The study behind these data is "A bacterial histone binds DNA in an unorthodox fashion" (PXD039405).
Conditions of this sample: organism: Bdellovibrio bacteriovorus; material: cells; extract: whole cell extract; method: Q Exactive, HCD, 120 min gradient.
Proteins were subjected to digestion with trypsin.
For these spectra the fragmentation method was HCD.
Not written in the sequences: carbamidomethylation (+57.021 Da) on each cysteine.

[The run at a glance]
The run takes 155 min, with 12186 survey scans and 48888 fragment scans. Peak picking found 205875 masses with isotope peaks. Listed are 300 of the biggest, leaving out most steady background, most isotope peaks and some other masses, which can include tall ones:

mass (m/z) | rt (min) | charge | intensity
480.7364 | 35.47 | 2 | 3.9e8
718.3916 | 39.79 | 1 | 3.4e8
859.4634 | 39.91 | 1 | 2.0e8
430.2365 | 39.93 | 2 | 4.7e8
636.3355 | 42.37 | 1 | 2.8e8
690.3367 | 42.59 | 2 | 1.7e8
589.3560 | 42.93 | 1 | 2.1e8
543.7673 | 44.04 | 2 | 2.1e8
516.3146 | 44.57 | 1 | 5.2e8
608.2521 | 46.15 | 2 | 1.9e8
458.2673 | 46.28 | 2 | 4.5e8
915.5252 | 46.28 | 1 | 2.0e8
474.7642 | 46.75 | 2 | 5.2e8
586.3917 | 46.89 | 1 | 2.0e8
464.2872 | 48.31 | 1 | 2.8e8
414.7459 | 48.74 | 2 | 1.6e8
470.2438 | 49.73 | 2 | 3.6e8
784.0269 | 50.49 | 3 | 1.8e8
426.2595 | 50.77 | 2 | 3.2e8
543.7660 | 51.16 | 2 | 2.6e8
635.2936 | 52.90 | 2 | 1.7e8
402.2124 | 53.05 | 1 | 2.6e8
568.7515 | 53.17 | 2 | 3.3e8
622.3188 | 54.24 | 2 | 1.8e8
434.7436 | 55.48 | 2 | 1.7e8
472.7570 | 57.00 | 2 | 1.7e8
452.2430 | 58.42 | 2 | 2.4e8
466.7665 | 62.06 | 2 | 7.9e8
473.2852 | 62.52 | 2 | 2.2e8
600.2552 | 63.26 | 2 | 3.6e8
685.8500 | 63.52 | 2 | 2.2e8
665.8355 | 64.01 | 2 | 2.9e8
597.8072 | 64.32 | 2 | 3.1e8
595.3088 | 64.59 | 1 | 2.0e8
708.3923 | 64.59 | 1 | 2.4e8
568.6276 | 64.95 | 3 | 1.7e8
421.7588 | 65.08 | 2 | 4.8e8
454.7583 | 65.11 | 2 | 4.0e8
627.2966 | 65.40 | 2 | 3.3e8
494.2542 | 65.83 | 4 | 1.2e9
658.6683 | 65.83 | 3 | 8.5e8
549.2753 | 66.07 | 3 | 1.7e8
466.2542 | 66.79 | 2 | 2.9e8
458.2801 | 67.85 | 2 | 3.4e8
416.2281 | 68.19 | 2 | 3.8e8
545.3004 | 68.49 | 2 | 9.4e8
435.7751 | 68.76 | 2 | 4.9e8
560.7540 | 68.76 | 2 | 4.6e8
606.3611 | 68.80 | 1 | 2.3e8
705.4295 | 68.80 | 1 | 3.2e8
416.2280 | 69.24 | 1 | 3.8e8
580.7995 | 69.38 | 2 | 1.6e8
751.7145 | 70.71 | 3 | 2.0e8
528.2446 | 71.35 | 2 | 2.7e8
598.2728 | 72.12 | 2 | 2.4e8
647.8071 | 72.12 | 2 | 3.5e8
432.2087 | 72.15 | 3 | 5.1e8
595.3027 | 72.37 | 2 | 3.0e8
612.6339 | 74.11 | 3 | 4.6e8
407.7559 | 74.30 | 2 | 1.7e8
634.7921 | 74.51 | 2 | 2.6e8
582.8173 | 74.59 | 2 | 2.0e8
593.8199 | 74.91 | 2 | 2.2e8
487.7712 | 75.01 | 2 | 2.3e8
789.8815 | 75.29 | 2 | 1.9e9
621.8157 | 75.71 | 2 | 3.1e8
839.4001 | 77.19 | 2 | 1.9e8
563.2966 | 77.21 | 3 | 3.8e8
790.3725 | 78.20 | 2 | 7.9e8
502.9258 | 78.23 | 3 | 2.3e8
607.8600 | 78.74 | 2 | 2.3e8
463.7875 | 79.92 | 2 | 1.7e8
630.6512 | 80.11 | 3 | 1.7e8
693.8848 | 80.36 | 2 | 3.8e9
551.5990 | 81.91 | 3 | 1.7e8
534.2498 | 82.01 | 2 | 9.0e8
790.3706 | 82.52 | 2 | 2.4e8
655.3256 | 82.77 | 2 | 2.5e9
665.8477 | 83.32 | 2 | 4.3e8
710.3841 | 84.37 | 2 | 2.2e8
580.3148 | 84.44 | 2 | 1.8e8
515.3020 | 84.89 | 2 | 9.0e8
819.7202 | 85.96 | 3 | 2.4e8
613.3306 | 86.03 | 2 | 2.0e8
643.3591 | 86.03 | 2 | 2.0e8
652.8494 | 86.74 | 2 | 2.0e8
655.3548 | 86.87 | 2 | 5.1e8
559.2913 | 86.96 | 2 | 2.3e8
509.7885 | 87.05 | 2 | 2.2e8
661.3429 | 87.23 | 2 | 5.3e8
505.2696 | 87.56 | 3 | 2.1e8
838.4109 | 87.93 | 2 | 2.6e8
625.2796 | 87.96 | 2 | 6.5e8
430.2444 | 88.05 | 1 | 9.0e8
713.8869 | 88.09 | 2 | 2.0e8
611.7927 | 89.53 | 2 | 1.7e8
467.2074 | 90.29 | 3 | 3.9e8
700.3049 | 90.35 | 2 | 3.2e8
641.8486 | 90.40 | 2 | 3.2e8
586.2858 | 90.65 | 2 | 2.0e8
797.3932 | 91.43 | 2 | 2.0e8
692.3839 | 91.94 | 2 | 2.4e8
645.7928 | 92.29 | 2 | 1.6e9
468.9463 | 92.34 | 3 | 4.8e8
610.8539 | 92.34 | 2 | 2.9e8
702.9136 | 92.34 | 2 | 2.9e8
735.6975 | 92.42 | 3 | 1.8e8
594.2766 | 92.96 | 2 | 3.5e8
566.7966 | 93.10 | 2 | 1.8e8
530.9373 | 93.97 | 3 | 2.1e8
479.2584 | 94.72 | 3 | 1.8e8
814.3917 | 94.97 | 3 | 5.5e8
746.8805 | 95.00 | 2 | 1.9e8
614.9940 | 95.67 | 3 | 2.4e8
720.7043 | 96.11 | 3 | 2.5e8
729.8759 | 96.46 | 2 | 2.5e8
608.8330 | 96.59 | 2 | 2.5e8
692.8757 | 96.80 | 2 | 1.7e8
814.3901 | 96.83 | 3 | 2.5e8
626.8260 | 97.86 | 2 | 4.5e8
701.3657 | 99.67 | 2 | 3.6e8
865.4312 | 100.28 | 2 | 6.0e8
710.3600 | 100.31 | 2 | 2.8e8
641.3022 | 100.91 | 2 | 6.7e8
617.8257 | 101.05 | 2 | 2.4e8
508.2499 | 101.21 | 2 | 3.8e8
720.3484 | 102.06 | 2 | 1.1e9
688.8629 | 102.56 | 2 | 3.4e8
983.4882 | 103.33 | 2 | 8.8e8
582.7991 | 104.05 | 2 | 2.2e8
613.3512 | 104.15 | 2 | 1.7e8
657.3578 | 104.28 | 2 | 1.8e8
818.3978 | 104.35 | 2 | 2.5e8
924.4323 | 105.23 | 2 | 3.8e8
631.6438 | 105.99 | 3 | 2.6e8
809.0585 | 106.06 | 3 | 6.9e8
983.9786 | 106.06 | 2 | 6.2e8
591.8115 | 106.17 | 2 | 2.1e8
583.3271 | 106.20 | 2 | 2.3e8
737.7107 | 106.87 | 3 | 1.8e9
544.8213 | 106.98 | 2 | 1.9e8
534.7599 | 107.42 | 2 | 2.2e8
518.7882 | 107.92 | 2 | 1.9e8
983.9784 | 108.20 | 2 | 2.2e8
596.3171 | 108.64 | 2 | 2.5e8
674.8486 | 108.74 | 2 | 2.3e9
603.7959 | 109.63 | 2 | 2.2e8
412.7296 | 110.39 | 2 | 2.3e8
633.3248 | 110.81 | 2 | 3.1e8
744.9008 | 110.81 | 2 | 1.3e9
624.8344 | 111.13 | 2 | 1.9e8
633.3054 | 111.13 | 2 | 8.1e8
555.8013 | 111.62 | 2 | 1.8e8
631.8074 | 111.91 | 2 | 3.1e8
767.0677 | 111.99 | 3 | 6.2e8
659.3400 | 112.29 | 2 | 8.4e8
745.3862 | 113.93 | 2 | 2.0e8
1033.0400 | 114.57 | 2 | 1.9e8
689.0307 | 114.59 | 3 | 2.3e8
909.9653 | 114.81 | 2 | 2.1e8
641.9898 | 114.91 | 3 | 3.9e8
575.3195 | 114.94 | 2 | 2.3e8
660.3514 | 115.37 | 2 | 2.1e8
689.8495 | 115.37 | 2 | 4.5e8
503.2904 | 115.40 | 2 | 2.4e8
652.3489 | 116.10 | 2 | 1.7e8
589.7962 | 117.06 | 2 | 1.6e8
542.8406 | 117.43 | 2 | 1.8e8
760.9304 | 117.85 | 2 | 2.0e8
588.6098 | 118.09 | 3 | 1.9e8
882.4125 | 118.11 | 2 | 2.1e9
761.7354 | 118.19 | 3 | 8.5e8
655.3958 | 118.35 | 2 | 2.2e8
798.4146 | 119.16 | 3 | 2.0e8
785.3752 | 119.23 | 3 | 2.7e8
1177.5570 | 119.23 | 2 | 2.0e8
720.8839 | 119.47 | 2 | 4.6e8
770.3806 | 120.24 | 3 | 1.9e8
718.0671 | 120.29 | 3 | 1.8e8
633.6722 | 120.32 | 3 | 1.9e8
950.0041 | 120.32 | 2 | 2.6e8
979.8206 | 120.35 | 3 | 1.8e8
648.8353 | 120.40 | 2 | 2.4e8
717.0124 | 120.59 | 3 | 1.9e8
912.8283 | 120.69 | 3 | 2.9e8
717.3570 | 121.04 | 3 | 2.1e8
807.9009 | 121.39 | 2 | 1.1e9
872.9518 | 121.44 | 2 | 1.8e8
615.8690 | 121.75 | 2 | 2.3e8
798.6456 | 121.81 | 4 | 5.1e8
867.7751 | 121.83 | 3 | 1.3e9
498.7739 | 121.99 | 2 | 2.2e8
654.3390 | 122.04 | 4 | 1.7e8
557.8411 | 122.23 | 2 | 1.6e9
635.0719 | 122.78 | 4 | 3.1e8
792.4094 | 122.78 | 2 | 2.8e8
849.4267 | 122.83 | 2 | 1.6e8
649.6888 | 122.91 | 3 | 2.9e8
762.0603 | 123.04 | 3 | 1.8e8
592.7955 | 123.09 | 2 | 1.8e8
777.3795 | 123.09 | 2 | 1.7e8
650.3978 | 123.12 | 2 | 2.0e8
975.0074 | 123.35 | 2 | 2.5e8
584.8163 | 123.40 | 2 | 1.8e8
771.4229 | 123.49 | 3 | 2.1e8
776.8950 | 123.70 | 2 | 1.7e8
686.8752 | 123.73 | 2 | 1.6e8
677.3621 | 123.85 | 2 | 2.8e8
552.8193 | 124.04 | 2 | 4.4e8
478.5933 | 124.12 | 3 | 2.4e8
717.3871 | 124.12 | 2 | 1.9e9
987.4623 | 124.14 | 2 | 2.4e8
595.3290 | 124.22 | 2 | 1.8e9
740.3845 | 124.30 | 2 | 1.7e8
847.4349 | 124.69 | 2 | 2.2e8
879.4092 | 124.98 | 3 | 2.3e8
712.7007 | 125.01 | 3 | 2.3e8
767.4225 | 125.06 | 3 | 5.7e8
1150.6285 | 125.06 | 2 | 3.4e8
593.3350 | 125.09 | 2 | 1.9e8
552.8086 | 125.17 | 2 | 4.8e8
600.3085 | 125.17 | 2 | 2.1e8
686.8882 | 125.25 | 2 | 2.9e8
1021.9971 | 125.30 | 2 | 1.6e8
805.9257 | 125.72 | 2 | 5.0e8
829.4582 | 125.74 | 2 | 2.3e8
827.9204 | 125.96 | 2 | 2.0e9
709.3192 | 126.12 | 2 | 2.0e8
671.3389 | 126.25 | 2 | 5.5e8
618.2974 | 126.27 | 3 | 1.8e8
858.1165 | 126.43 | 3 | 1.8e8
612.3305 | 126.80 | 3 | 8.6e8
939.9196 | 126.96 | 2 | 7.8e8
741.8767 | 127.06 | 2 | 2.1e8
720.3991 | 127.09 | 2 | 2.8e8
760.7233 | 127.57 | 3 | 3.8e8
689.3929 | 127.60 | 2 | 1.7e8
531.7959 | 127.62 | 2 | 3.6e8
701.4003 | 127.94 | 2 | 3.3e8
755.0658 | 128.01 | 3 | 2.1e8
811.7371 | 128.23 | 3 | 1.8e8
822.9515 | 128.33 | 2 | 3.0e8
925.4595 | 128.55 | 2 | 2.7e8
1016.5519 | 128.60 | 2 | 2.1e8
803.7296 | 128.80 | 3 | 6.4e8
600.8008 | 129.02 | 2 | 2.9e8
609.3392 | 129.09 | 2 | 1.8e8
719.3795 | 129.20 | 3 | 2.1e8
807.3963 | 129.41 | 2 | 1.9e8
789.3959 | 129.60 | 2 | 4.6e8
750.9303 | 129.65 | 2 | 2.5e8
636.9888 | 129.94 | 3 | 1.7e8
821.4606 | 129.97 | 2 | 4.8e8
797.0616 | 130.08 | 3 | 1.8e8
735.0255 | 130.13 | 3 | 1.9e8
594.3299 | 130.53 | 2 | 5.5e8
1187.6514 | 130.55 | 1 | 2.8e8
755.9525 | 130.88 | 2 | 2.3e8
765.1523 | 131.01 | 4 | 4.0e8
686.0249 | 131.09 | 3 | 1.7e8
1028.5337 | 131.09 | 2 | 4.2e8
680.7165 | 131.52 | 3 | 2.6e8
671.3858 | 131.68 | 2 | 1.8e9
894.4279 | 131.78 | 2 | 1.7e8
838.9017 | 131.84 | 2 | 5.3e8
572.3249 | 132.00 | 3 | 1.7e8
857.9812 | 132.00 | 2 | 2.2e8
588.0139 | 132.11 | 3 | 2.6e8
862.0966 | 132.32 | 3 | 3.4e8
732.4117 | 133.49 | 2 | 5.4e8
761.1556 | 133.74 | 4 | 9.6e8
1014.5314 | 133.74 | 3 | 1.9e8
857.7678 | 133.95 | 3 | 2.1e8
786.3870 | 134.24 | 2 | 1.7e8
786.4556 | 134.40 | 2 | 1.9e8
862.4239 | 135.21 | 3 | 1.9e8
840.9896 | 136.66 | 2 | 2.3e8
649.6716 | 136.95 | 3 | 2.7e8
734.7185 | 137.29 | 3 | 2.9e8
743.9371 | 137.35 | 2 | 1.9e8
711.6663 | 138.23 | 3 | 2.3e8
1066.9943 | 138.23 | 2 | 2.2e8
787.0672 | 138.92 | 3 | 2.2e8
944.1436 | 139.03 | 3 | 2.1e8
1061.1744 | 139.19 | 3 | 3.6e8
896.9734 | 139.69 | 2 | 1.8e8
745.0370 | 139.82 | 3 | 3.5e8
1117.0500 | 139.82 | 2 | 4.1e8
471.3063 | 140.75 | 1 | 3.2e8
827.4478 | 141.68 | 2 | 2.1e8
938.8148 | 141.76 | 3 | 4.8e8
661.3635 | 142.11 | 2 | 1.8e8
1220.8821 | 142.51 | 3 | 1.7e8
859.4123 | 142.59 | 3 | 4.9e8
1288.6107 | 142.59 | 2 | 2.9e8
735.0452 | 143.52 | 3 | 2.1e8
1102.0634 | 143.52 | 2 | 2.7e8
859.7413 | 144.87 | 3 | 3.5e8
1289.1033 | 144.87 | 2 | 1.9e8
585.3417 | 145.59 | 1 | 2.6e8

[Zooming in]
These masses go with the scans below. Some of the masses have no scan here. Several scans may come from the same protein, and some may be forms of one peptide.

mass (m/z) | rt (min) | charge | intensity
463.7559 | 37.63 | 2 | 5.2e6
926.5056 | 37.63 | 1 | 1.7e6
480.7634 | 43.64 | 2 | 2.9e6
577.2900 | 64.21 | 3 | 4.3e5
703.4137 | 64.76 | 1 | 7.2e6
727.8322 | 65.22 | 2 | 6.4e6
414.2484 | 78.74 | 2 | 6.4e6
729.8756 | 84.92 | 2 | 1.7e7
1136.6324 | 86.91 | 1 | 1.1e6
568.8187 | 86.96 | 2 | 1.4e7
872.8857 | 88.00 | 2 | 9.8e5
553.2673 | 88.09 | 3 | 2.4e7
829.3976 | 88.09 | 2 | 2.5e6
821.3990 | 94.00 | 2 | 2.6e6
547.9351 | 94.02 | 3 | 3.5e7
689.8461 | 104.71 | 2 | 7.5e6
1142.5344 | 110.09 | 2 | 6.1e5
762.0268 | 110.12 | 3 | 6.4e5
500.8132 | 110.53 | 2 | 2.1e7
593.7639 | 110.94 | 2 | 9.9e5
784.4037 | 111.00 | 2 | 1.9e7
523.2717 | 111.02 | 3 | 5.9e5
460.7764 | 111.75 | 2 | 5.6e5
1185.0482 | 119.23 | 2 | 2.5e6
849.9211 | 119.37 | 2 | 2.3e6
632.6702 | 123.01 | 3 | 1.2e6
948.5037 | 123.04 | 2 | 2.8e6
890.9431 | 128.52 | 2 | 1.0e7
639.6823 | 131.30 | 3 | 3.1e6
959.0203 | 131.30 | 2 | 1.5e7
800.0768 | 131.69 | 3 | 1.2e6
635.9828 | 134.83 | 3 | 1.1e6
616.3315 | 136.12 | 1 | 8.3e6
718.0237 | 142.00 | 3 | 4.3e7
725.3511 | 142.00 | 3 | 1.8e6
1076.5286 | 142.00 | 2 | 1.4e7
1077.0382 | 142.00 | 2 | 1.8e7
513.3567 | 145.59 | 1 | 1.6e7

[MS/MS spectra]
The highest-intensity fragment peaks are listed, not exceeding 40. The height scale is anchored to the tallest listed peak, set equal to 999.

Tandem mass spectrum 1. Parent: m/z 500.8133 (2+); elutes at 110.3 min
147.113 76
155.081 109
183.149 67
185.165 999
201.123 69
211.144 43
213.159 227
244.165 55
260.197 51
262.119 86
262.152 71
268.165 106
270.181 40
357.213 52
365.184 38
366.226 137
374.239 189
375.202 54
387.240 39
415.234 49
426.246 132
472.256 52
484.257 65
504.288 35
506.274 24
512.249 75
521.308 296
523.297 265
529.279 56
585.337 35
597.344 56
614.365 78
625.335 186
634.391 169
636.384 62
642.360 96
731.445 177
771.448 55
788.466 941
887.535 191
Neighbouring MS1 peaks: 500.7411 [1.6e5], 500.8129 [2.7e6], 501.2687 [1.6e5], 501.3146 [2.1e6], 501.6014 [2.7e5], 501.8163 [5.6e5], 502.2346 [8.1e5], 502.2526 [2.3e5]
Hits:
1) IVGPLFNIK (firm)
Fragment annotation:
y1: 147.113
int GP: 155.081
int PL-CO: 183.149
a2: 185.165
int PL: 211.144
b2: 213.159
y2: 260.197
int FN: 262.119
int GPL: 268.165
b3: 270.181
y3-NH3: 357.213
y6++: 366.226
y3: 374.239
int LFN: 375.202
int GPLF: 415.234
int PLFN: 472.256
y4: 521.308
int PLFNI: 585.337
y5: 634.391
y6: 731.445
y7: 788.466
y8: 887.535

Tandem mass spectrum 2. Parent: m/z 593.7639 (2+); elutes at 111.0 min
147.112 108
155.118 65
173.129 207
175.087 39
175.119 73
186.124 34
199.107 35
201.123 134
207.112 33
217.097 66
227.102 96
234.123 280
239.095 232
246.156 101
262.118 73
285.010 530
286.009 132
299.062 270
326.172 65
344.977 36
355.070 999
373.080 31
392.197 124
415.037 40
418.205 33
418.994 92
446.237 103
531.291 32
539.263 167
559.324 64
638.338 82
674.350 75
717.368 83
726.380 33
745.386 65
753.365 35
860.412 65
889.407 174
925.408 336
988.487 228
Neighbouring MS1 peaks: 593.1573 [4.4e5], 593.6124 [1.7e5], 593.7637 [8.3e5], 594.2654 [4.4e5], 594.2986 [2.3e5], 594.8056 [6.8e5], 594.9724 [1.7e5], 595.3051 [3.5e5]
Hits:
1) NFGDDVFGGMK (firm)
Fragment annotation:
y1: 147.112
a2: 234.123
b2: 262.118
y4: 392.197
y5: 539.263
y6: 638.338
y7: 753.365
y9: 925.408

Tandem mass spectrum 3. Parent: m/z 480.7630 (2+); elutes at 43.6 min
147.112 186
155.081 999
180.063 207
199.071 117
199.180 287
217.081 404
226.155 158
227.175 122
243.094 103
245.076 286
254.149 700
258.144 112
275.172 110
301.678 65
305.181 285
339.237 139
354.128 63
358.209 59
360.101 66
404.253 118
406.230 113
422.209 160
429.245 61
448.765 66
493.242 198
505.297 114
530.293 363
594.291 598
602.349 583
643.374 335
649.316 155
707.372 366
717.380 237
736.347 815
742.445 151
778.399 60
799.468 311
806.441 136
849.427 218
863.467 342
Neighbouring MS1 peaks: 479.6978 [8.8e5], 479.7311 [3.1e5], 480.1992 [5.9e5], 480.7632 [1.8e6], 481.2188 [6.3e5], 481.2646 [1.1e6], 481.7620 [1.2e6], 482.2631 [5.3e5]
Hits: unassigned

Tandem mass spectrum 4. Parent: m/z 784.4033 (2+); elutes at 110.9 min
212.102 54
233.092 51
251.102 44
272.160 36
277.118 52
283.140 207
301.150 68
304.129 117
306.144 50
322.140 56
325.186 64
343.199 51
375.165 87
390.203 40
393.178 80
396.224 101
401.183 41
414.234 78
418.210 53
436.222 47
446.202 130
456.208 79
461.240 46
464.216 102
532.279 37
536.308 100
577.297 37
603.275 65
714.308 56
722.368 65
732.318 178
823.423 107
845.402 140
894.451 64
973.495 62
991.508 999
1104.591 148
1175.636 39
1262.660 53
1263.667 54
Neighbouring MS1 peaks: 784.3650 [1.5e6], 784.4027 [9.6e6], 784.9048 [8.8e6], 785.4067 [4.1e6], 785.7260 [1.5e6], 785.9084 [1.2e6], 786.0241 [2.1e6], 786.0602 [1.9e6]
Hits:
1) AAYSALPATGEFEIK (firm)
Fragment annotation:
int YS-H2O: 233.092
int YS: 251.102
int SAL: 272.160
int EF: 277.118
int AYS-H2O: 304.129
b3: 306.144
int AYS: 322.140
b4-H2O: 375.165
int FEI: 390.203
b4: 393.178
a5: 436.222
b5-H2O: 446.202
int PATGE: 456.208
b5: 464.216
y4: 536.308
b6: 577.297
int PATGEF: 603.275
y6: 722.368
y7: 823.423
y8: 894.451
y9-H2O: 973.495
y9: 991.508
y10: 1104.591
y11: 1175.636
y12: 1262.660
y12 isotope: 1263.667

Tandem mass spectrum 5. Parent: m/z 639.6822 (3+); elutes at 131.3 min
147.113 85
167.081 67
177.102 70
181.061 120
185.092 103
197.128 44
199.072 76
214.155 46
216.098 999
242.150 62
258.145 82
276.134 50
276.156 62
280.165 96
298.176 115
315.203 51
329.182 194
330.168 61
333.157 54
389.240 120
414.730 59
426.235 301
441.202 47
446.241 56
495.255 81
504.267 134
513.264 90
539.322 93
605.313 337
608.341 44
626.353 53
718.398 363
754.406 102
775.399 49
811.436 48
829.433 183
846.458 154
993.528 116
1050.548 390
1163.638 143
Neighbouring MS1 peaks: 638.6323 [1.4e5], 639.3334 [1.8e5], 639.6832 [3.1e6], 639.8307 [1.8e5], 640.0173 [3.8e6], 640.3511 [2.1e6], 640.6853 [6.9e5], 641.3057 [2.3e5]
Hits:
1) SQIPSLQLGFQITDLEK (firm)
Fragment annotation:
y1: 147.113
int PS-H2O: 167.081
int PS: 185.092
b2-NH3: 199.072
int QI-CO: 214.155
b2: 216.098
int QI: 242.150
y2-H2O: 258.145
int FQ: 276.134
y2: 276.156
int IPS-H2O: 280.165
int IPS: 298.176
b3: 329.182
int ITD: 330.168
int GFQ: 333.157
y3: 389.240
y7-H2O++: 414.730
b4: 426.235
int QLGF: 446.241
b5-H2O: 495.255
y4: 504.267
b5: 513.264
int PSLQL: 539.322
y5: 605.313
b6-H2O: 608.341
b6: 626.353
y6: 718.398
b7: 754.406
y7-NH3: 829.433
y7: 846.458
y8: 993.528
y9: 1050.548
y10: 1163.638

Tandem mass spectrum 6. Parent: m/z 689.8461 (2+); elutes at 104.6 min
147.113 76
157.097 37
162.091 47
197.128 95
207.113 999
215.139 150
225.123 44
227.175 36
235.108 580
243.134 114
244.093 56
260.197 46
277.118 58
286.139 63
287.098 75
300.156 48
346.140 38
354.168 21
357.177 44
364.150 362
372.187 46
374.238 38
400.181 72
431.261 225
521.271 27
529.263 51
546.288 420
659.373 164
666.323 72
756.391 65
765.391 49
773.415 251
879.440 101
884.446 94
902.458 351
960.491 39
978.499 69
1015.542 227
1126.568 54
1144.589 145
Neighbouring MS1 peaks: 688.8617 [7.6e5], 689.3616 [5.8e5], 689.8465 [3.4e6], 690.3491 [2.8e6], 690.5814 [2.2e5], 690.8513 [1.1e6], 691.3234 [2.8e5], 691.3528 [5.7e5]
Hits:
1) SFEIENLN(+0.98)GNIK (firm)
Fragment annotation:
y1: 147.113
a2: 207.113
int EI-CO: 215.139
int EI-H2O: 225.123
b2: 235.108
int EI: 243.134
int EN: 244.093
y2: 260.197
int FE: 277.118
int LN(+0.98)G: 286.139
int N(+0.98)GN: 287.098
b3-H2O: 346.140
int IEN: 357.177
b3: 364.150
y3: 374.238
int NLN(+0.98)G: 400.181
y4: 431.261
y5-NH3: 529.263
y5: 546.288
y6: 659.373
y7-NH3: 756.391
y7: 773.415
y8-H2O: 884.446
y8: 902.458
y9: 1015.542
y10-H2O: 1126.568
y10: 1144.589

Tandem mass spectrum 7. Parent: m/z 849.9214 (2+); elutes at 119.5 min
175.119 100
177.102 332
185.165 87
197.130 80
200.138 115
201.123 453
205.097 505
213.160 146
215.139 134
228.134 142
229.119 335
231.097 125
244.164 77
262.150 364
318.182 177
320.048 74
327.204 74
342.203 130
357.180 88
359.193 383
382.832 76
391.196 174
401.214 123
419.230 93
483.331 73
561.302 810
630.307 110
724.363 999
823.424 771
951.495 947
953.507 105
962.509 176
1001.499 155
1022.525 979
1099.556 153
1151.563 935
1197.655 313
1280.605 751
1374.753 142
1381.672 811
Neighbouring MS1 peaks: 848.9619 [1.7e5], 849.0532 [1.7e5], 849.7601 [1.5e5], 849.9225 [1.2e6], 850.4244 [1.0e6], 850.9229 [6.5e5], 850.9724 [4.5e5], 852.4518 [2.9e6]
Hits:
1) GFLTEEAQVYGIESR (firm)
Fragment annotation:
y1: 175.119
a2: 177.102
int LT-H2O: 197.130
int QV-CO: 200.138
b2: 205.097
int LT: 215.139
int QV: 228.134
int TE: 231.097
y2: 262.150
b3: 318.182
y3: 391.196
b4-H2O: 401.214
b4: 419.230
y5: 561.302
y6: 724.363
y7: 823.424
y8: 951.495
y9: 1022.525
y10: 1151.563
y11: 1280.605
y12: 1381.672

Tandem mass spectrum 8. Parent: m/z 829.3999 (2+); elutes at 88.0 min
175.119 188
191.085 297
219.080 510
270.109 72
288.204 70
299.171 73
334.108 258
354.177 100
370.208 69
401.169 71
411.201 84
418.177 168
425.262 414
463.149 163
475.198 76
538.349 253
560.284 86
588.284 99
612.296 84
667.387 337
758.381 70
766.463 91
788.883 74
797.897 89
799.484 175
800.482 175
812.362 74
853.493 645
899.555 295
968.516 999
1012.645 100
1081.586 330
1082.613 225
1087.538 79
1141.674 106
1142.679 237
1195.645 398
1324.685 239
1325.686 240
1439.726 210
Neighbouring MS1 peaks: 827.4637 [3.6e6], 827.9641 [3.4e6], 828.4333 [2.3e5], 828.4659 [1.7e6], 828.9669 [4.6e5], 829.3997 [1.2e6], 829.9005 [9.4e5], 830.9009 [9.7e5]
Hits:
1) M(+15.99)ADENLDSVEIHLR (firm)
Fragment annotation:
y1: 175.119
a2: 191.085
b2: 219.080
b3-CH4SO: 270.109
y2: 288.204
b3: 334.108
y3: 425.262
b4: 463.149
y4: 538.349
y5: 667.387
y6: 766.463
y7: 853.493
y8: 968.516
y9: 1081.586
y10: 1195.645
y11: 1324.685
y11 isotope: 1325.686
y12: 1439.726

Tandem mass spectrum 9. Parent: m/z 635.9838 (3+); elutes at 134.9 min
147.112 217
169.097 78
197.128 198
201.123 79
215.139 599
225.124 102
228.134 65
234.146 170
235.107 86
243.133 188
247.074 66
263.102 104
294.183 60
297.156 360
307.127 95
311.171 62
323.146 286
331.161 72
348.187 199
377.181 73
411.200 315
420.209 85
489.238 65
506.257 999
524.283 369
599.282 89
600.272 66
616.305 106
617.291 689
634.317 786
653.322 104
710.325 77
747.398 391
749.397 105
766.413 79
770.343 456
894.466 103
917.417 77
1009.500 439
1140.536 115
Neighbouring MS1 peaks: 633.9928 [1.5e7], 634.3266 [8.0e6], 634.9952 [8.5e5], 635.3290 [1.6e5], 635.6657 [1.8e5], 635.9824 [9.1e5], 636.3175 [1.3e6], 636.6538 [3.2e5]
Hits:
1) ELPAQNLMDFLQGTNSK (firm)
Fragment annotation:
y1: 147.112
int PA: 169.097
a2: 215.139
y4++: 225.124
int NL: 228.134
y2: 234.146
int DF-CO: 235.107
b2: 243.133
int MD: 247.074
int DF: 263.102
int PAQ: 297.156
y3-NH3: 331.161
y3: 348.187
int PAQN: 411.200
y5-NH3: 489.238
y5: 506.257
int PAQNL: 524.283
y6-H2O: 616.305
y6-NH3: 617.291
y6: 634.317
b6: 653.322
y7: 747.398
b7: 766.413
y8: 894.466
y9: 1009.500
y10: 1140.536

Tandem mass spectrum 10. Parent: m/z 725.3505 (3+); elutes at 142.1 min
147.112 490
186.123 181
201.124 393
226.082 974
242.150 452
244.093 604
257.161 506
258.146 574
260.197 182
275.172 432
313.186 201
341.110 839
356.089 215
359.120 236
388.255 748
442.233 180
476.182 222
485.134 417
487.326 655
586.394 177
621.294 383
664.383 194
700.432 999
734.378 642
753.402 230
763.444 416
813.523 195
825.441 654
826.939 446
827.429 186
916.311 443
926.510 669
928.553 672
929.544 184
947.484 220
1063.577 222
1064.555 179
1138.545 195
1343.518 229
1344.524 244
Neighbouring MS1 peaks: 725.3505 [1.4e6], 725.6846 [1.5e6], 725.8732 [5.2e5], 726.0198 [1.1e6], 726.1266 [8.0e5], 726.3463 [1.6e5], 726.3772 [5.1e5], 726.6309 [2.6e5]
Hits:
1) ENDYFQDLAQDINVVLQK and a sodium ion in place of a proton (+21.982 Da), position not fixed by the fragments (good)
Fragment annotation:
y1: 147.112
b2-H2O: 226.082
int LQ: 242.150
b2: 244.093
y2-H2O: 257.161
y2-NH3: 258.146
y2: 275.172
int LAQ: 313.186
b3-H2O: 341.110
b3: 359.120
y3: 388.255
int DINV: 442.233
y4: 487.326
y5: 586.394
y6: 700.432
y13++: 753.402
y7: 813.523
y14++: 826.939
b7-H2O: 916.311
y8: 928.553
b11-H2O: 1343.518
b11-H2O isotope: 1344.524

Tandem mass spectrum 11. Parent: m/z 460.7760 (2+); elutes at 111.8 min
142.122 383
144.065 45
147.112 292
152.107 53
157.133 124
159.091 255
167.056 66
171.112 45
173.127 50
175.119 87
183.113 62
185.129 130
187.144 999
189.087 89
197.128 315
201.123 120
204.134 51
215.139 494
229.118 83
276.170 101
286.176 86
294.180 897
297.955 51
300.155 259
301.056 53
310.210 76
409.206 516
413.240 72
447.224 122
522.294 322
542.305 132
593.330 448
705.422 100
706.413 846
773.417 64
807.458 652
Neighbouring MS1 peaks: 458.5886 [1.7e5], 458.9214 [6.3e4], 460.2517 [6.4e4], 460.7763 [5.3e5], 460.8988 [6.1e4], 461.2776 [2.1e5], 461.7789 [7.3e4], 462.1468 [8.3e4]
Hits:
1) ITLAIDFK (firm)
Fragment annotation:
y1: 147.112
int LA-CO: 157.133
int LA: 185.129
a2: 187.144
b2-H2O: 197.128
int ID-CO: 201.123
b2: 215.139
int ID: 229.118
y2-H2O: 276.170
int TLA: 286.176
y2: 294.180
int AID: 300.155
b3-H2O: 310.210
y3: 409.206
int LAID: 413.240
int AIDF: 447.224
y4: 522.294
y5: 593.330
y6: 706.413
y7: 807.458

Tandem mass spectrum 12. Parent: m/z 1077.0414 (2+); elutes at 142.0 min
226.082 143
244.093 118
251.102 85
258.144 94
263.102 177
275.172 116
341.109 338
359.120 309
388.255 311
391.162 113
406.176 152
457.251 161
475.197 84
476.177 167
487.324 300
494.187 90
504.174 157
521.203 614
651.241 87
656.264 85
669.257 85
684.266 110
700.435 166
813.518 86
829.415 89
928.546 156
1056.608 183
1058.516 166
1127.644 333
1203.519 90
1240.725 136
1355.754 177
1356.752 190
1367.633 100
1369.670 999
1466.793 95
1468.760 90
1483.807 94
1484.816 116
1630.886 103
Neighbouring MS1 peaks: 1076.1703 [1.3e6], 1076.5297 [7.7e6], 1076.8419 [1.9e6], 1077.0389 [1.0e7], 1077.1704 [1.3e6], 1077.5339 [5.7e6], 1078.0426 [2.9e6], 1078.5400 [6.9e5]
Hits:
1) ENDYFQDLAQDINVVLQK selected as M+1 (good)
Fragment annotation:
b2-H2O: 226.082
b2: 244.093
y2-NH3: 258.144
y2: 275.172
b3-H2O: 341.109
b3: 359.120
y3: 388.255
int FQD: 391.162
y4: 487.324
b4-H2O: 504.174
b5-H2O: 651.241
b5: 669.257
y6: 700.435
y7: 813.518
y8: 928.546
y9: 1056.608
y10: 1127.644
y11: 1240.725
y12: 1355.754
y12 isotope: 1356.752
y13-NH3: 1466.793
y13: 1483.807
y13 isotope: 1484.816
y14: 1630.886

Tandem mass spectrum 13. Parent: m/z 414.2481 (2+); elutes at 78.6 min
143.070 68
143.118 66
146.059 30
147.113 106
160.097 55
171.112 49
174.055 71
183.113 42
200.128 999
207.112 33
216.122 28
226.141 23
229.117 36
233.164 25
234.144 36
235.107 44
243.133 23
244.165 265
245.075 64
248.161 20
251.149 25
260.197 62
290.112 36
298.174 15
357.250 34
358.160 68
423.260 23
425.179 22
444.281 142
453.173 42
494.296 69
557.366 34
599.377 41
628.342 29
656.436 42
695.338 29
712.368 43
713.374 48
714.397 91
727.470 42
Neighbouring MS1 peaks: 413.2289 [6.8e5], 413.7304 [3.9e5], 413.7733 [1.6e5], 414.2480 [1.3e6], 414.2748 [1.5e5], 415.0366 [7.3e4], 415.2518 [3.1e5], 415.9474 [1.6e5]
Hits:
1) LDELLPK (firm)
Fragment annotation:
y1: 147.113
b2: 229.117
y2: 244.165
y3: 357.250
b3: 358.160
y5: 599.377
y6: 714.397
Probably mixed in: VAVLPLSK, 2+, precursor 413.77. Ions: b2 171.112, y2 234.144, y4 444.281, y5 557.366, y6 656.436, y7 727.470

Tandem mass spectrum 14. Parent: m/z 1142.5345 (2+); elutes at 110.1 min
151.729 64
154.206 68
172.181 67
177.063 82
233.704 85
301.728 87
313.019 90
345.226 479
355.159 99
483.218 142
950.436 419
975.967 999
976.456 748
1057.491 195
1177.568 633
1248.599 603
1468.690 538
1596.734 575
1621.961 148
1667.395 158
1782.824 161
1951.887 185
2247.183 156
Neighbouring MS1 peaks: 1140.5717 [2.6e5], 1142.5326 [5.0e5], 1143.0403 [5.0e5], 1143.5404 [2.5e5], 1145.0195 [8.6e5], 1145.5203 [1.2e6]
Hits:
1) GLYPAGEGAGYAGGITSAACDGIR (good)
Fragment annotation:
y3: 345.226
int PAGEGA: 483.218
y9: 950.436
y21++: 975.967
y22++: 1057.491
y12: 1177.568
y13: 1248.599
y15: 1468.690
y17: 1596.734
y19: 1782.824

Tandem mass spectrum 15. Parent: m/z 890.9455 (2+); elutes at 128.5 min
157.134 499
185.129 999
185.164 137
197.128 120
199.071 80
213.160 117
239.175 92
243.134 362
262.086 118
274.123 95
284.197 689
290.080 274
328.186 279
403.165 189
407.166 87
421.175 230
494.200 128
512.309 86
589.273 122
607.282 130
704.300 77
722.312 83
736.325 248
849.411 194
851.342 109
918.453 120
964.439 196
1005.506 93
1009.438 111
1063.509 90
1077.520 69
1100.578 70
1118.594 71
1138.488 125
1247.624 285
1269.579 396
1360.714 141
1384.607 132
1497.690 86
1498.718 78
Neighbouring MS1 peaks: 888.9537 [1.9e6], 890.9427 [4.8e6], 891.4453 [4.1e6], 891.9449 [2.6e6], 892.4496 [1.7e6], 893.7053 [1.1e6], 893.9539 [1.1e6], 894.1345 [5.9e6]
Hits:
1) AIVLDPDGHSIELCEL (good)
Fragment annotation:
a2: 157.134
b2: 185.129
int IV-CO: 185.164
int IV: 213.160
y2-H2O: 243.134
int CE-CO: 262.086
int LC: 274.123
b3: 284.197
int CE: 290.080
int VLD: 328.186
y3-H2O: 403.165
int PDGH: 407.166
y3: 421.175
int PDGHS: 494.200
b5: 512.309
int PDGHSI: 607.282
b10: 1005.506
b11-H2O: 1100.578
b11: 1118.594
b12: 1247.624
y11: 1269.579
b13: 1360.714
y12: 1384.607
y13: 1497.690

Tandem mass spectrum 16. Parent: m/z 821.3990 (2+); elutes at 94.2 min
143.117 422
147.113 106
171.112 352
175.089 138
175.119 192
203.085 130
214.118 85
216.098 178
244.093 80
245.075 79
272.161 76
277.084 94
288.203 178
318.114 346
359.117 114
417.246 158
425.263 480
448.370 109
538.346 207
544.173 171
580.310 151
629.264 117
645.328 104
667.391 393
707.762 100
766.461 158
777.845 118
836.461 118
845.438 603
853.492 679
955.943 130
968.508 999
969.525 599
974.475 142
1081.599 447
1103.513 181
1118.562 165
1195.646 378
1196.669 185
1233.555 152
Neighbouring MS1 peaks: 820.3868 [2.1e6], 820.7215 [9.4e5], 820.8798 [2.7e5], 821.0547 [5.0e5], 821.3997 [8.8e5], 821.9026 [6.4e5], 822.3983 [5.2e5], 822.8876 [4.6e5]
Relative to scan 8, the neutral mass is about 16.00 Da lighter. Shared peaks include scan 8's y3, y4, y5, y6, y7, y8, y9 and y10. Shifted by that mass: that scan's b2 to 203.085, b3 to 318.114.
Hits:
1) MADENLDSVEIHLR (firm)
Fragment annotation:
a2: 175.089
y1: 175.119
b2: 203.085
int EN-CO: 216.098
int EN: 244.093
int DE: 245.075
y2: 288.203
b3: 318.114
y3: 425.263
y4: 538.346
b5-NH3: 544.173
y5: 667.391
y6: 766.461
y7-NH3: 836.461
y7: 853.492
y8: 968.508
y9: 1081.599
y10: 1195.646

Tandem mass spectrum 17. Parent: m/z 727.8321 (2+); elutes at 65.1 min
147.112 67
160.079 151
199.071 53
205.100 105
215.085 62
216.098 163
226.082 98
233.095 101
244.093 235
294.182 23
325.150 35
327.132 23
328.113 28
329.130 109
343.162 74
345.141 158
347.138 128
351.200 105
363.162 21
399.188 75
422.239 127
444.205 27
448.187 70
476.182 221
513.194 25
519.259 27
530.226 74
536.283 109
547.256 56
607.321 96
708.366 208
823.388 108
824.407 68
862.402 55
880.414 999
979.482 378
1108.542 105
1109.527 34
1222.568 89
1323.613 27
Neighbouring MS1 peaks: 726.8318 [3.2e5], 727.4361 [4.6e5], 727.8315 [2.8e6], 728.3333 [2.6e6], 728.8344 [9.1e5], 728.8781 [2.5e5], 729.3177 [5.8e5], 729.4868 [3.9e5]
Hits:
1) MTNEVGDTANAGFK (firm)
Fragment annotation:
y1: 147.112
a2: 205.100
b2-H2O: 215.085
int TN: 216.098
int NE-H2O: 226.082
b2: 233.095
int NE: 244.093
y2: 294.182
int NEV-H2O: 325.150
int TNE-H2O: 327.132
b3-H2O: 329.130
int NEV: 343.162
int TNE: 345.141
b3: 347.138
y3: 351.200
y4: 422.239
int TNEV: 444.205
a4: 448.187
b4: 476.182
y5-NH3: 519.259
y5: 536.283
y6: 607.321
y7: 708.366
y8: 823.388
y9-H2O: 862.402
y9: 880.414
y10: 979.482
y12: 1222.568
y13: 1323.613

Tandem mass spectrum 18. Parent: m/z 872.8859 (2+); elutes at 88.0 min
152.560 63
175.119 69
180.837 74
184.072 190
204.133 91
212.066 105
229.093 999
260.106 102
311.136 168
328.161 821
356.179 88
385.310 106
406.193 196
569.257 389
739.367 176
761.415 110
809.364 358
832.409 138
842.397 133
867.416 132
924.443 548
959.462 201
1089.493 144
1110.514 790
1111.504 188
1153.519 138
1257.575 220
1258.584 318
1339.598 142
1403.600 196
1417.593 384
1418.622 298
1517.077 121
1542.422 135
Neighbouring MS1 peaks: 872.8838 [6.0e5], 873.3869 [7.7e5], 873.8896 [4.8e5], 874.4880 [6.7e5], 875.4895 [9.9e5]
Hits:
1) NNVCFGEGGAGLYSDGK (firm)
Fragment annotation:
y2: 204.133
b2-NH3: 212.066
b2: 229.093
int VC: 260.106
b3-NH3: 311.136
b3: 328.161
y4: 406.193
y5: 569.257
y7: 739.367
y9: 867.416
y10: 924.443
y12: 1110.514
y13: 1257.575
y13 isotope: 1258.584
b13: 1339.598
y14: 1417.593

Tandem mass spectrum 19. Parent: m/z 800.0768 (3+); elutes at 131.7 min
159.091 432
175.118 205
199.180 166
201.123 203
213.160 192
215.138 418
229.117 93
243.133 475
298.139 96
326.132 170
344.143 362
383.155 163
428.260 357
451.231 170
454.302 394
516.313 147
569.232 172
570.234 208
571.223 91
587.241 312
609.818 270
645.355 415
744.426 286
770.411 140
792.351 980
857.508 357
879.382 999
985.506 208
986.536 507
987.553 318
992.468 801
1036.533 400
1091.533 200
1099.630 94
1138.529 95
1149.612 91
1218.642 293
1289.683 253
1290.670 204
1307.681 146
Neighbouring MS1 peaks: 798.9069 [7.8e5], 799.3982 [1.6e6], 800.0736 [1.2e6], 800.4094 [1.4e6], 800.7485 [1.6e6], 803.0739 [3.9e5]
Hits:
1) LILDHESIDLSAVLSPEDEFR (good)
Fragment annotation:
y1: 175.118
a2: 199.180
int SI: 201.123
int VL: 213.160
int LD: 229.117
y3: 451.231
b11-H2O++: 609.818
y6: 792.351
y7: 879.382
y8: 992.468
b9: 1036.533
y9: 1091.533
b10: 1149.612
b11-H2O: 1218.642
b12: 1307.681

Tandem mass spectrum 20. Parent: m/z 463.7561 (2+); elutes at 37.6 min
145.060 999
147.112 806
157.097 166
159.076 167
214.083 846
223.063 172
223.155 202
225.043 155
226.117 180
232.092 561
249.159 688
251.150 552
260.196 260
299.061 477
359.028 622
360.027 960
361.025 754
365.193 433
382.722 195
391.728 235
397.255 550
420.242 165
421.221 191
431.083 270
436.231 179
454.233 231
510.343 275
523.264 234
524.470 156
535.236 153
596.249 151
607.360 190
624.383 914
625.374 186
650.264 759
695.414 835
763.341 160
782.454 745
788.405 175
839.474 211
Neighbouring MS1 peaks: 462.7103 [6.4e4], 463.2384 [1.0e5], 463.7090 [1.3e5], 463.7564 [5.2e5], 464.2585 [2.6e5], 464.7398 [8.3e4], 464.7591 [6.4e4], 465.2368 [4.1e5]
Hits:
1) SGSANLHIK (firm)
Fragment annotation:
b2: 145.060
y1: 147.112
int SA: 159.076
b3-H2O: 214.083
int LH-CO: 223.155
b3: 232.092
int LH: 251.150
y2: 260.196
int NLH: 365.193
y7-H2O++: 382.722
y7++: 391.728
y3: 397.255
y8++: 420.242
int ANLH: 436.231
y4: 510.343
y5-NH3: 607.360
y5: 624.383
y6: 695.414
y7: 782.454
y8: 839.474

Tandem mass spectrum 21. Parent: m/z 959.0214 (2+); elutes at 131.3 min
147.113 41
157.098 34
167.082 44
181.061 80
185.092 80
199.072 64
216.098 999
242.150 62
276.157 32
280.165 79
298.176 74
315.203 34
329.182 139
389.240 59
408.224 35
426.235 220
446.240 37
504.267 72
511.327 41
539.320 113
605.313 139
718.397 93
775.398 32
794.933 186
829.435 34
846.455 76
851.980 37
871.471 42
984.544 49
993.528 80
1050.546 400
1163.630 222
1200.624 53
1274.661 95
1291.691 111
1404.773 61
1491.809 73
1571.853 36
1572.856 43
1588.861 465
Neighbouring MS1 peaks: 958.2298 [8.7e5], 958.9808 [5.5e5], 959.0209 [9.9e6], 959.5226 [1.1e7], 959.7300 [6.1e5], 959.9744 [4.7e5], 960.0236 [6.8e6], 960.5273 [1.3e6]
Same neutral mass as scan 5, in a different charge state and at about the same time. Shared peaks include that scan's y3, y4, y5, y6, y7, y8, y9 and y10.
Hits:
1) SQIPSLQLGFQITDLEK (firm)
Fragment annotation:
y1: 147.113
int PS-CO: 157.098
int PS-H2O: 167.082
int PS: 185.092
b2-NH3: 199.072
b2: 216.098
int QI: 242.150
y2: 276.157
int IPS-H2O: 280.165
int IPS: 298.176
b3: 329.182
y3: 389.240
b4-H2O: 408.224
b4: 426.235
int QLGF: 446.240
y4: 504.267
int PSLQL: 539.320
y5: 605.313
y6: 718.397
y14++: 794.933
y7-NH3: 829.435
y7: 846.455
y8: 993.528
y9: 1050.546
y10: 1163.630
y11-NH3: 1274.661
y11: 1291.691
y12: 1404.773
y13: 1491.809
y14: 1588.861

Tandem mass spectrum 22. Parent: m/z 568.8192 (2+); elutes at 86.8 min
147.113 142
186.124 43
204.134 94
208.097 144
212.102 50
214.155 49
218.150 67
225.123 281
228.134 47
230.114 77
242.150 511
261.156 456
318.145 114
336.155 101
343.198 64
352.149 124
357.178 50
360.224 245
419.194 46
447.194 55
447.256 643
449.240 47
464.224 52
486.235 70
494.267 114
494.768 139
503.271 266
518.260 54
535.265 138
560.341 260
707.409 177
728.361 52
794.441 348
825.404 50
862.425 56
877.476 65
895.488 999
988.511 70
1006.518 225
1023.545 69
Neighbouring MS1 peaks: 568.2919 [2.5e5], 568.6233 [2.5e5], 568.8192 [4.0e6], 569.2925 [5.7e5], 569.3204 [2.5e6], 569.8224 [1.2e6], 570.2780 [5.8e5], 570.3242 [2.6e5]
Hits:
1) IQTSFISVGGK (firm)
Fragment annotation:
y1: 147.113
y2-H2O: 186.124
y2: 204.134
int QT-H2O: 212.102
a2: 214.155
b2-NH3: 225.123
int QT: 230.114
b2: 242.150
y3: 261.156
int TSF-H2O: 318.145
int TSF: 336.155
b3: 343.198
y4: 360.224
y5: 447.256
int TSFI: 449.240
y10-H2O++: 503.271
y6: 560.341
y7: 707.409
y8: 794.441
y9-H2O: 877.476
y9: 895.488
y10-NH3: 1006.518
y10: 1023.545

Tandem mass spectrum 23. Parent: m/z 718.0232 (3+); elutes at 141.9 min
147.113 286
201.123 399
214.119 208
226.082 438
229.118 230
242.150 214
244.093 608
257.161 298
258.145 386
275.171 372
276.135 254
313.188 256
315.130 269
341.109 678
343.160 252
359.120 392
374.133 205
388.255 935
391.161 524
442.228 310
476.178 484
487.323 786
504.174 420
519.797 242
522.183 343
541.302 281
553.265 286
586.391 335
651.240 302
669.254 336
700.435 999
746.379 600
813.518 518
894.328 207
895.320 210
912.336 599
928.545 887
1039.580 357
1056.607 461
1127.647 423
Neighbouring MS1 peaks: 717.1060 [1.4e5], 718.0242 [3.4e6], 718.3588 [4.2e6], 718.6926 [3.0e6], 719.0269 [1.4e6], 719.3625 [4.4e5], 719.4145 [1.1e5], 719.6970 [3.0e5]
Against scan 10, the neutral mass is about 21.98 Da lighter. The peaks in common include scan 10's y1, y2, y3, y4, y5, y6, y7 and y8.
Hits:
1) ENDYFQDLAQDINVVLQK (firm)
Fragment annotation:
y1: 147.113
int DL-CO: 201.123
int NV: 214.119
b2-H2O: 226.082
int DL: 229.118
int LQ: 242.150
b2: 244.093
y2-H2O: 257.161
y2-NH3: 258.145
y2: 275.171
int FQ: 276.135
int LAQ: 313.188
int AQD: 315.130
b3-H2O: 341.109
int DIN: 343.160
b3: 359.120
y3: 388.255
int FQD: 391.161
int DINV: 442.228
y4: 487.323
b4-H2O: 504.174
y9-H2O++: 519.797
b4: 522.183
y5: 586.391
b5-H2O: 651.240
b5: 669.254
y6: 700.435
y7: 813.518
b7-H2O: 894.328
b7: 912.336
y8: 928.545
y9-NH3: 1039.580
y9: 1056.607
y10: 1127.647

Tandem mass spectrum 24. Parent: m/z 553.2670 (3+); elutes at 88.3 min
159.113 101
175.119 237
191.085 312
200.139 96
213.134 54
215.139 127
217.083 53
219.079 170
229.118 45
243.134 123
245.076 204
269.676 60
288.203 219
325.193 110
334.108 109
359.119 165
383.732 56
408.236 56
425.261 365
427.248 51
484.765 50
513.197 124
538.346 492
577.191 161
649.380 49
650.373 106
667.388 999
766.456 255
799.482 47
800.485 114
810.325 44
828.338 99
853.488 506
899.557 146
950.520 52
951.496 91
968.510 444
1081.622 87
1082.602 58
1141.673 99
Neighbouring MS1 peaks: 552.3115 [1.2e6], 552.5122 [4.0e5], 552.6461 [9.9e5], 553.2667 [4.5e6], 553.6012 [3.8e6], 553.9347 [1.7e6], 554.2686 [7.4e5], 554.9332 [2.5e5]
The same neutral mass as scan 8, in a different charge state and at about the same time. The peaks in common include that scan's y1, y2, y3, y4, y5, y6, y7 and y8.
Hits:
1) M(+15.99)ADENLDSVEIHLR (firm)
Fragment annotation:
y1: 175.119
a2: 191.085
y3++: 213.134
int EI-CO: 215.139
int DE-CO: 217.083
b2: 219.079
int LD: 229.118
int EI: 243.134
int DE: 245.076
y4++: 269.676
y2: 288.203
y5-H2O++: 325.193
b3: 334.108
int DEN: 359.119
y6++: 383.732
y3-NH3: 408.236
y3: 425.261
y7++: 427.248
y8++: 484.765
b5-CH4SO: 513.197
y4: 538.346
b5: 577.191
y5-H2O: 649.380
y5: 667.388
y6: 766.456
b8-CH4SO: 828.338
y7: 853.488
y8-NH3: 951.496
y8: 968.510

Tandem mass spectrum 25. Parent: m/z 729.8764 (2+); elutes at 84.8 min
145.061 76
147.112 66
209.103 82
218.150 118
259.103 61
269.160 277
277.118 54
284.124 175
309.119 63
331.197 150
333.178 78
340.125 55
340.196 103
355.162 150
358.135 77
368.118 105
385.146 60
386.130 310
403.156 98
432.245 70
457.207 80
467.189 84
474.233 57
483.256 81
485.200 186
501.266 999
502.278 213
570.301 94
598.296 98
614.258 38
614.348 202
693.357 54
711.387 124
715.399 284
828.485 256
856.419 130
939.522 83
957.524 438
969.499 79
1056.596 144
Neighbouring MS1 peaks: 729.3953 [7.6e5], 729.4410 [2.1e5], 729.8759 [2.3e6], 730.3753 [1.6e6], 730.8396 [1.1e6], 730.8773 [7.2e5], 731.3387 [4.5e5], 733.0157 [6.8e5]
Hits:
1) SGSGNVELTLPADAK (firm)
Fragment annotation:
b2: 145.061
y1: 147.112
y2: 218.150
int SGN: 259.103
int PAD: 284.124
y3: 333.178
int PADA: 355.162
b5-H2O: 385.146
b5-NH3: 386.130
b5: 403.156
y5-H2O: 483.256
b6-NH3: 485.200
y5: 501.266
y6: 614.348
y7: 715.399
y8: 828.485
y9-H2O: 939.522
y9: 957.524
y10: 1056.596

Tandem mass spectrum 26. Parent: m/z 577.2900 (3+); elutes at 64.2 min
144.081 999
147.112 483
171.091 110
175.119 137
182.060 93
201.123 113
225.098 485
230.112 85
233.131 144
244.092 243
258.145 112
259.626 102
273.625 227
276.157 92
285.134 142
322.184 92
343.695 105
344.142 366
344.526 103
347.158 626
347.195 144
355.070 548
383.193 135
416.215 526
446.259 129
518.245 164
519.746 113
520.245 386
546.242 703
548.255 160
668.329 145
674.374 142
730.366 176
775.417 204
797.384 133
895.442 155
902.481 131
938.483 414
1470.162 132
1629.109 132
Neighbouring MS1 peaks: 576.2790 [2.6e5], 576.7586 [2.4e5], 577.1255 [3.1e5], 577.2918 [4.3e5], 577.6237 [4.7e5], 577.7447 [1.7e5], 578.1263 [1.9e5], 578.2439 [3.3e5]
Hits:
1) SHSPHFVYTVEVAEK (firm)
Fragment annotation:
y1: 147.112
int TV: 201.123
b2: 225.098
y2-H2O: 258.145
b5++: 273.625
y2: 276.157
int HF: 285.134
b6++: 347.158
y3: 347.195
y4: 446.259
a5: 518.245
b9-H2O++: 519.746
b5: 546.242
y6: 674.374
y7: 775.417
y8: 938.483

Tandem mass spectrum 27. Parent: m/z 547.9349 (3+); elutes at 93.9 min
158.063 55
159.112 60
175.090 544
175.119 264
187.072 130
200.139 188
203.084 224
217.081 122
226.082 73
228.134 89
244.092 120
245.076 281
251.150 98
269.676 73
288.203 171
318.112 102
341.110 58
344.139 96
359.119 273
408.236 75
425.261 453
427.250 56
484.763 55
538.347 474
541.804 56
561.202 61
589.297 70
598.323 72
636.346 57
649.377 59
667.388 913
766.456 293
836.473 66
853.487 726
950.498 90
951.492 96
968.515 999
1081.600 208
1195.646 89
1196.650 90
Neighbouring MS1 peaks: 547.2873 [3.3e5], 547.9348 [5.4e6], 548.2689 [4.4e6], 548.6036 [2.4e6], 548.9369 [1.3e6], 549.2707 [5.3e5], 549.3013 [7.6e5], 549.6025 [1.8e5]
Same neutral mass as scan 16, at another charge and at about the same time. Recurring here: that scan's y3, y4, y5, y6, y7, y8, y9 and y10.
Hits:
1) MADENLDSVEIHLR (firm)
Fragment annotation:
a2: 175.090
y1: 175.119
int AD: 187.072
int NL-CO: 200.139
b2: 203.084
int DE-CO: 217.081
int EN-H2O: 226.082
int NL: 228.134
int EN: 244.092
int DE: 245.076
int IH: 251.150
y4++: 269.676
y2: 288.203
b3: 318.112
int DEN-H2O: 341.110
int DEN: 359.119
y3-NH3: 408.236
y3: 425.261
y7++: 427.250
y8++: 484.763
y4: 538.347
b5: 561.202
y10++: 598.323
y5-H2O: 649.377
y5: 667.388
y6: 766.456
y7: 853.487
y8-H2O: 950.498
y8-NH3: 951.492
y8: 968.515
y9: 1081.600
y10: 1195.646
y10 isotope: 1196.650

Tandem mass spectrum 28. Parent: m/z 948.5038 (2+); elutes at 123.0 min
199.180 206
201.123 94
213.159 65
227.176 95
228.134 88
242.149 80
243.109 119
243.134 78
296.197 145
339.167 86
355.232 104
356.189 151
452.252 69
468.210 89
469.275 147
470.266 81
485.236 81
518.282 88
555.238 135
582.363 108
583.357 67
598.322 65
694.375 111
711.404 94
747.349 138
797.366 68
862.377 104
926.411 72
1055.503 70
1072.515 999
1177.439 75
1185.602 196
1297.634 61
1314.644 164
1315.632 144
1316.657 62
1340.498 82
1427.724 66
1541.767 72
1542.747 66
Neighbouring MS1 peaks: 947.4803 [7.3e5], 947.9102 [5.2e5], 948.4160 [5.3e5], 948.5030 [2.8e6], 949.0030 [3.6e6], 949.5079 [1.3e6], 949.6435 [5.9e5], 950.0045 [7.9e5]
Hits:
1) IIQNLEIPIDNDLEEK (firm)
Fragment annotation:
a2: 199.180
b2: 227.176
int NL: 228.134
int IQ: 242.149
int QN: 243.109
int LE: 243.134
b3: 355.232
b4-NH3: 452.252
b4: 469.275
int QNLE: 485.236
y4: 518.282
int PIDND: 555.238
b5: 582.363
b6-NH3: 694.375
b6: 711.404
y6: 747.349
y7: 862.377
y9: 1072.515
y10: 1185.602
y11: 1314.644
y12: 1427.724
y13: 1541.767

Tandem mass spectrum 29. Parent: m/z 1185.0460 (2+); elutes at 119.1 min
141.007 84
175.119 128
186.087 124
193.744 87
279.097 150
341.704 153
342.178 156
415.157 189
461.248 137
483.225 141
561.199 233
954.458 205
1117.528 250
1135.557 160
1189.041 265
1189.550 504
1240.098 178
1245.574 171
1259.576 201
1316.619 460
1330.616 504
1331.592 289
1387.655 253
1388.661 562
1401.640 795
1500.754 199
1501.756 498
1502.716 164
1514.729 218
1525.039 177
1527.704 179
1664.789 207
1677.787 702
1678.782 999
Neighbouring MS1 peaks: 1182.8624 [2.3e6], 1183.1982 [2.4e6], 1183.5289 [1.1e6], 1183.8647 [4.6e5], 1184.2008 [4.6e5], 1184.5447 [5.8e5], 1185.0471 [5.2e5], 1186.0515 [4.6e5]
Hits: no reliable match

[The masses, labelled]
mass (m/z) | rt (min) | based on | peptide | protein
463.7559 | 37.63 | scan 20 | SGSANLHIK | yvqG
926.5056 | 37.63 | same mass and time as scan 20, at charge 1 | SGSANLHIK | yvqG
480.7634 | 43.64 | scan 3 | no label | -
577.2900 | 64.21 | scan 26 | SHSPHFVYTVEVAEK | Uncharacterized FAD-dependent dehydrogenase (Q6MLZ3)
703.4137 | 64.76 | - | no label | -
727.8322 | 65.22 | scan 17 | MTNEVGDTANAGFK | yvqG
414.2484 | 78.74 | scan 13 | LDELLPK | Uncharacterized FAD-dependent dehydrogenase (Q6MLZ3)
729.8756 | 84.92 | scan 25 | SGSGNVELTLPADAK | yvqG
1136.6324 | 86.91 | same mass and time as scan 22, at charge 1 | IQTSFISVGGK | yvqG
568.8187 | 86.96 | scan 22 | IQTSFISVGGK | yvqG
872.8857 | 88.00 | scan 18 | NNVCFGEGGAGLYSDGK | Uncharacterized FAD-dependent dehydrogenase (Q6MLZ3)
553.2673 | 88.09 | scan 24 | M(+15.99)ADENLDSVEIHLR | HAMP domain-containing protein (Q6MIZ6)
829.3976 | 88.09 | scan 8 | M(+15.99)ADENLDSVEIHLR | HAMP domain-containing protein (Q6MIZ6)
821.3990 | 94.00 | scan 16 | MADENLDSVEIHLR | HAMP domain-containing protein (Q6MIZ6)
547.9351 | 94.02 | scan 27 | MADENLDSVEIHLR | HAMP domain-containing protein (Q6MIZ6)
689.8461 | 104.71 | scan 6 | SFEIENLN(+0.98)GNIK | yvqG
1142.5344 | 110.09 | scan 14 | GLYPAGEGAGYAGGITSAACDGIR | Uncharacterized FAD-dependent dehydrogenase (Q6MLZ3)
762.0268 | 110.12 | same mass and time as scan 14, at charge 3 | GLYPAGEGAGYAGGITSAACDGIR | Uncharacterized FAD-dependent dehydrogenase (Q6MLZ3)
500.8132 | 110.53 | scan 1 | IVGPLFNIK | HAMP domain-containing protein (Q6MIZ6)
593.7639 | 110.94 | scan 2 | NFGDDVFGGMK | Uncharacterized FAD-dependent dehydrogenase (Q6MLZ3)
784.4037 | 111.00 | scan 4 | AAYSALPATGEFEIK | yvqG
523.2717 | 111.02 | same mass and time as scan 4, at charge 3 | AAYSALPATGEFEIK | yvqG
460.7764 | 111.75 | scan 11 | ITLAIDFK | Uncharacterized protein (Q6MH64)
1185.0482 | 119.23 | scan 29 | no label | -
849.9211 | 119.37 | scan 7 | GFLTEEAQVYGIESR | Uncharacterized FAD-dependent dehydrogenase (Q6MLZ3)
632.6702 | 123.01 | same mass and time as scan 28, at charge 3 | IIQNLEIPIDNDLEEK | Uncharacterized FAD-dependent dehydrogenase (Q6MLZ3)
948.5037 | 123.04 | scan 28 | IIQNLEIPIDNDLEEK | Uncharacterized FAD-dependent dehydrogenase (Q6MLZ3)
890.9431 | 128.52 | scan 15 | AIVLDPDGHSIELCEL | Putative lactoylglutathione lyase (Q6MK89)
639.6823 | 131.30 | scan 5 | SQIPSLQLGFQITDLEK | Putative lactoylglutathione lyase (Q6MK89)
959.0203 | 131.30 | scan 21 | SQIPSLQLGFQITDLEK | Putative lactoylglutathione lyase (Q6MK89)
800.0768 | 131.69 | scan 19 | LILDHESIDLSAVLSPEDEFR | Uncharacterized protein (Q6MH64)
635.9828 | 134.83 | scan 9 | ELPAQNLMDFLQGTNSK | Uncharacterized FAD-dependent dehydrogenase (Q6MLZ3)
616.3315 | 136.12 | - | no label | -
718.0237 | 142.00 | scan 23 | ENDYFQDLAQDINVVLQK | HAMP domain-containing protein (Q6MIZ6)
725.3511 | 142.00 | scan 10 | ENDYFQDLAQDINVVLQK with a sodium ion in place of a proton (+21.982 Da) (unlocalised) | HAMP domain-containing protein (Q6MIZ6)
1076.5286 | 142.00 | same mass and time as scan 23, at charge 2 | ENDYFQDLAQDINVVLQK | HAMP domain-containing protein (Q6MIZ6)
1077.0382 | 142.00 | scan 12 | ENDYFQDLAQDINVVLQK selected as M+1 | HAMP domain-containing protein (Q6MIZ6)
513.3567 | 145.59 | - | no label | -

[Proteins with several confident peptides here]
- Scans 1, 8, 10, 12, 16, 23, 24 and 27: 3 peptides of HAMP domain-containing protein (Bd2998, Q6MIZ6). These scans cover residues 97-105 and 111-142 of its 145 residues.
- Scans 2, 7, 9, 13, 14, 18, 26 and 28: 8 peptides of Uncharacterized FAD-dependent dehydrogenase (Bd1860, Q6MLZ3). These scans cover residues 4-19, 42-56, 129-145, 355-365, 386-402, 422-428, 447-461 and 482-505 of its 514 residues.
- Scans 4, 6, 17, 20, 22 and 25: 6 peptides of Putative membrane protein (yvqG, Q6MHB4). These scans cover residues 38-49, 176-230 and 235-243 of its 246 residues.
- Scans 5, 15 and 21: 2 peptides of Putative lactoylglutathione lyase (Bd2520, Q6MK89). These scans cover residues 61-77 and 103-118 of its 118 residues.
- Scans 11 and 19: 2 peptides of Uncharacterized protein (Bd3693, Q6MH64). These scans cover residues 23-43 and 260-267 of its 329 residues.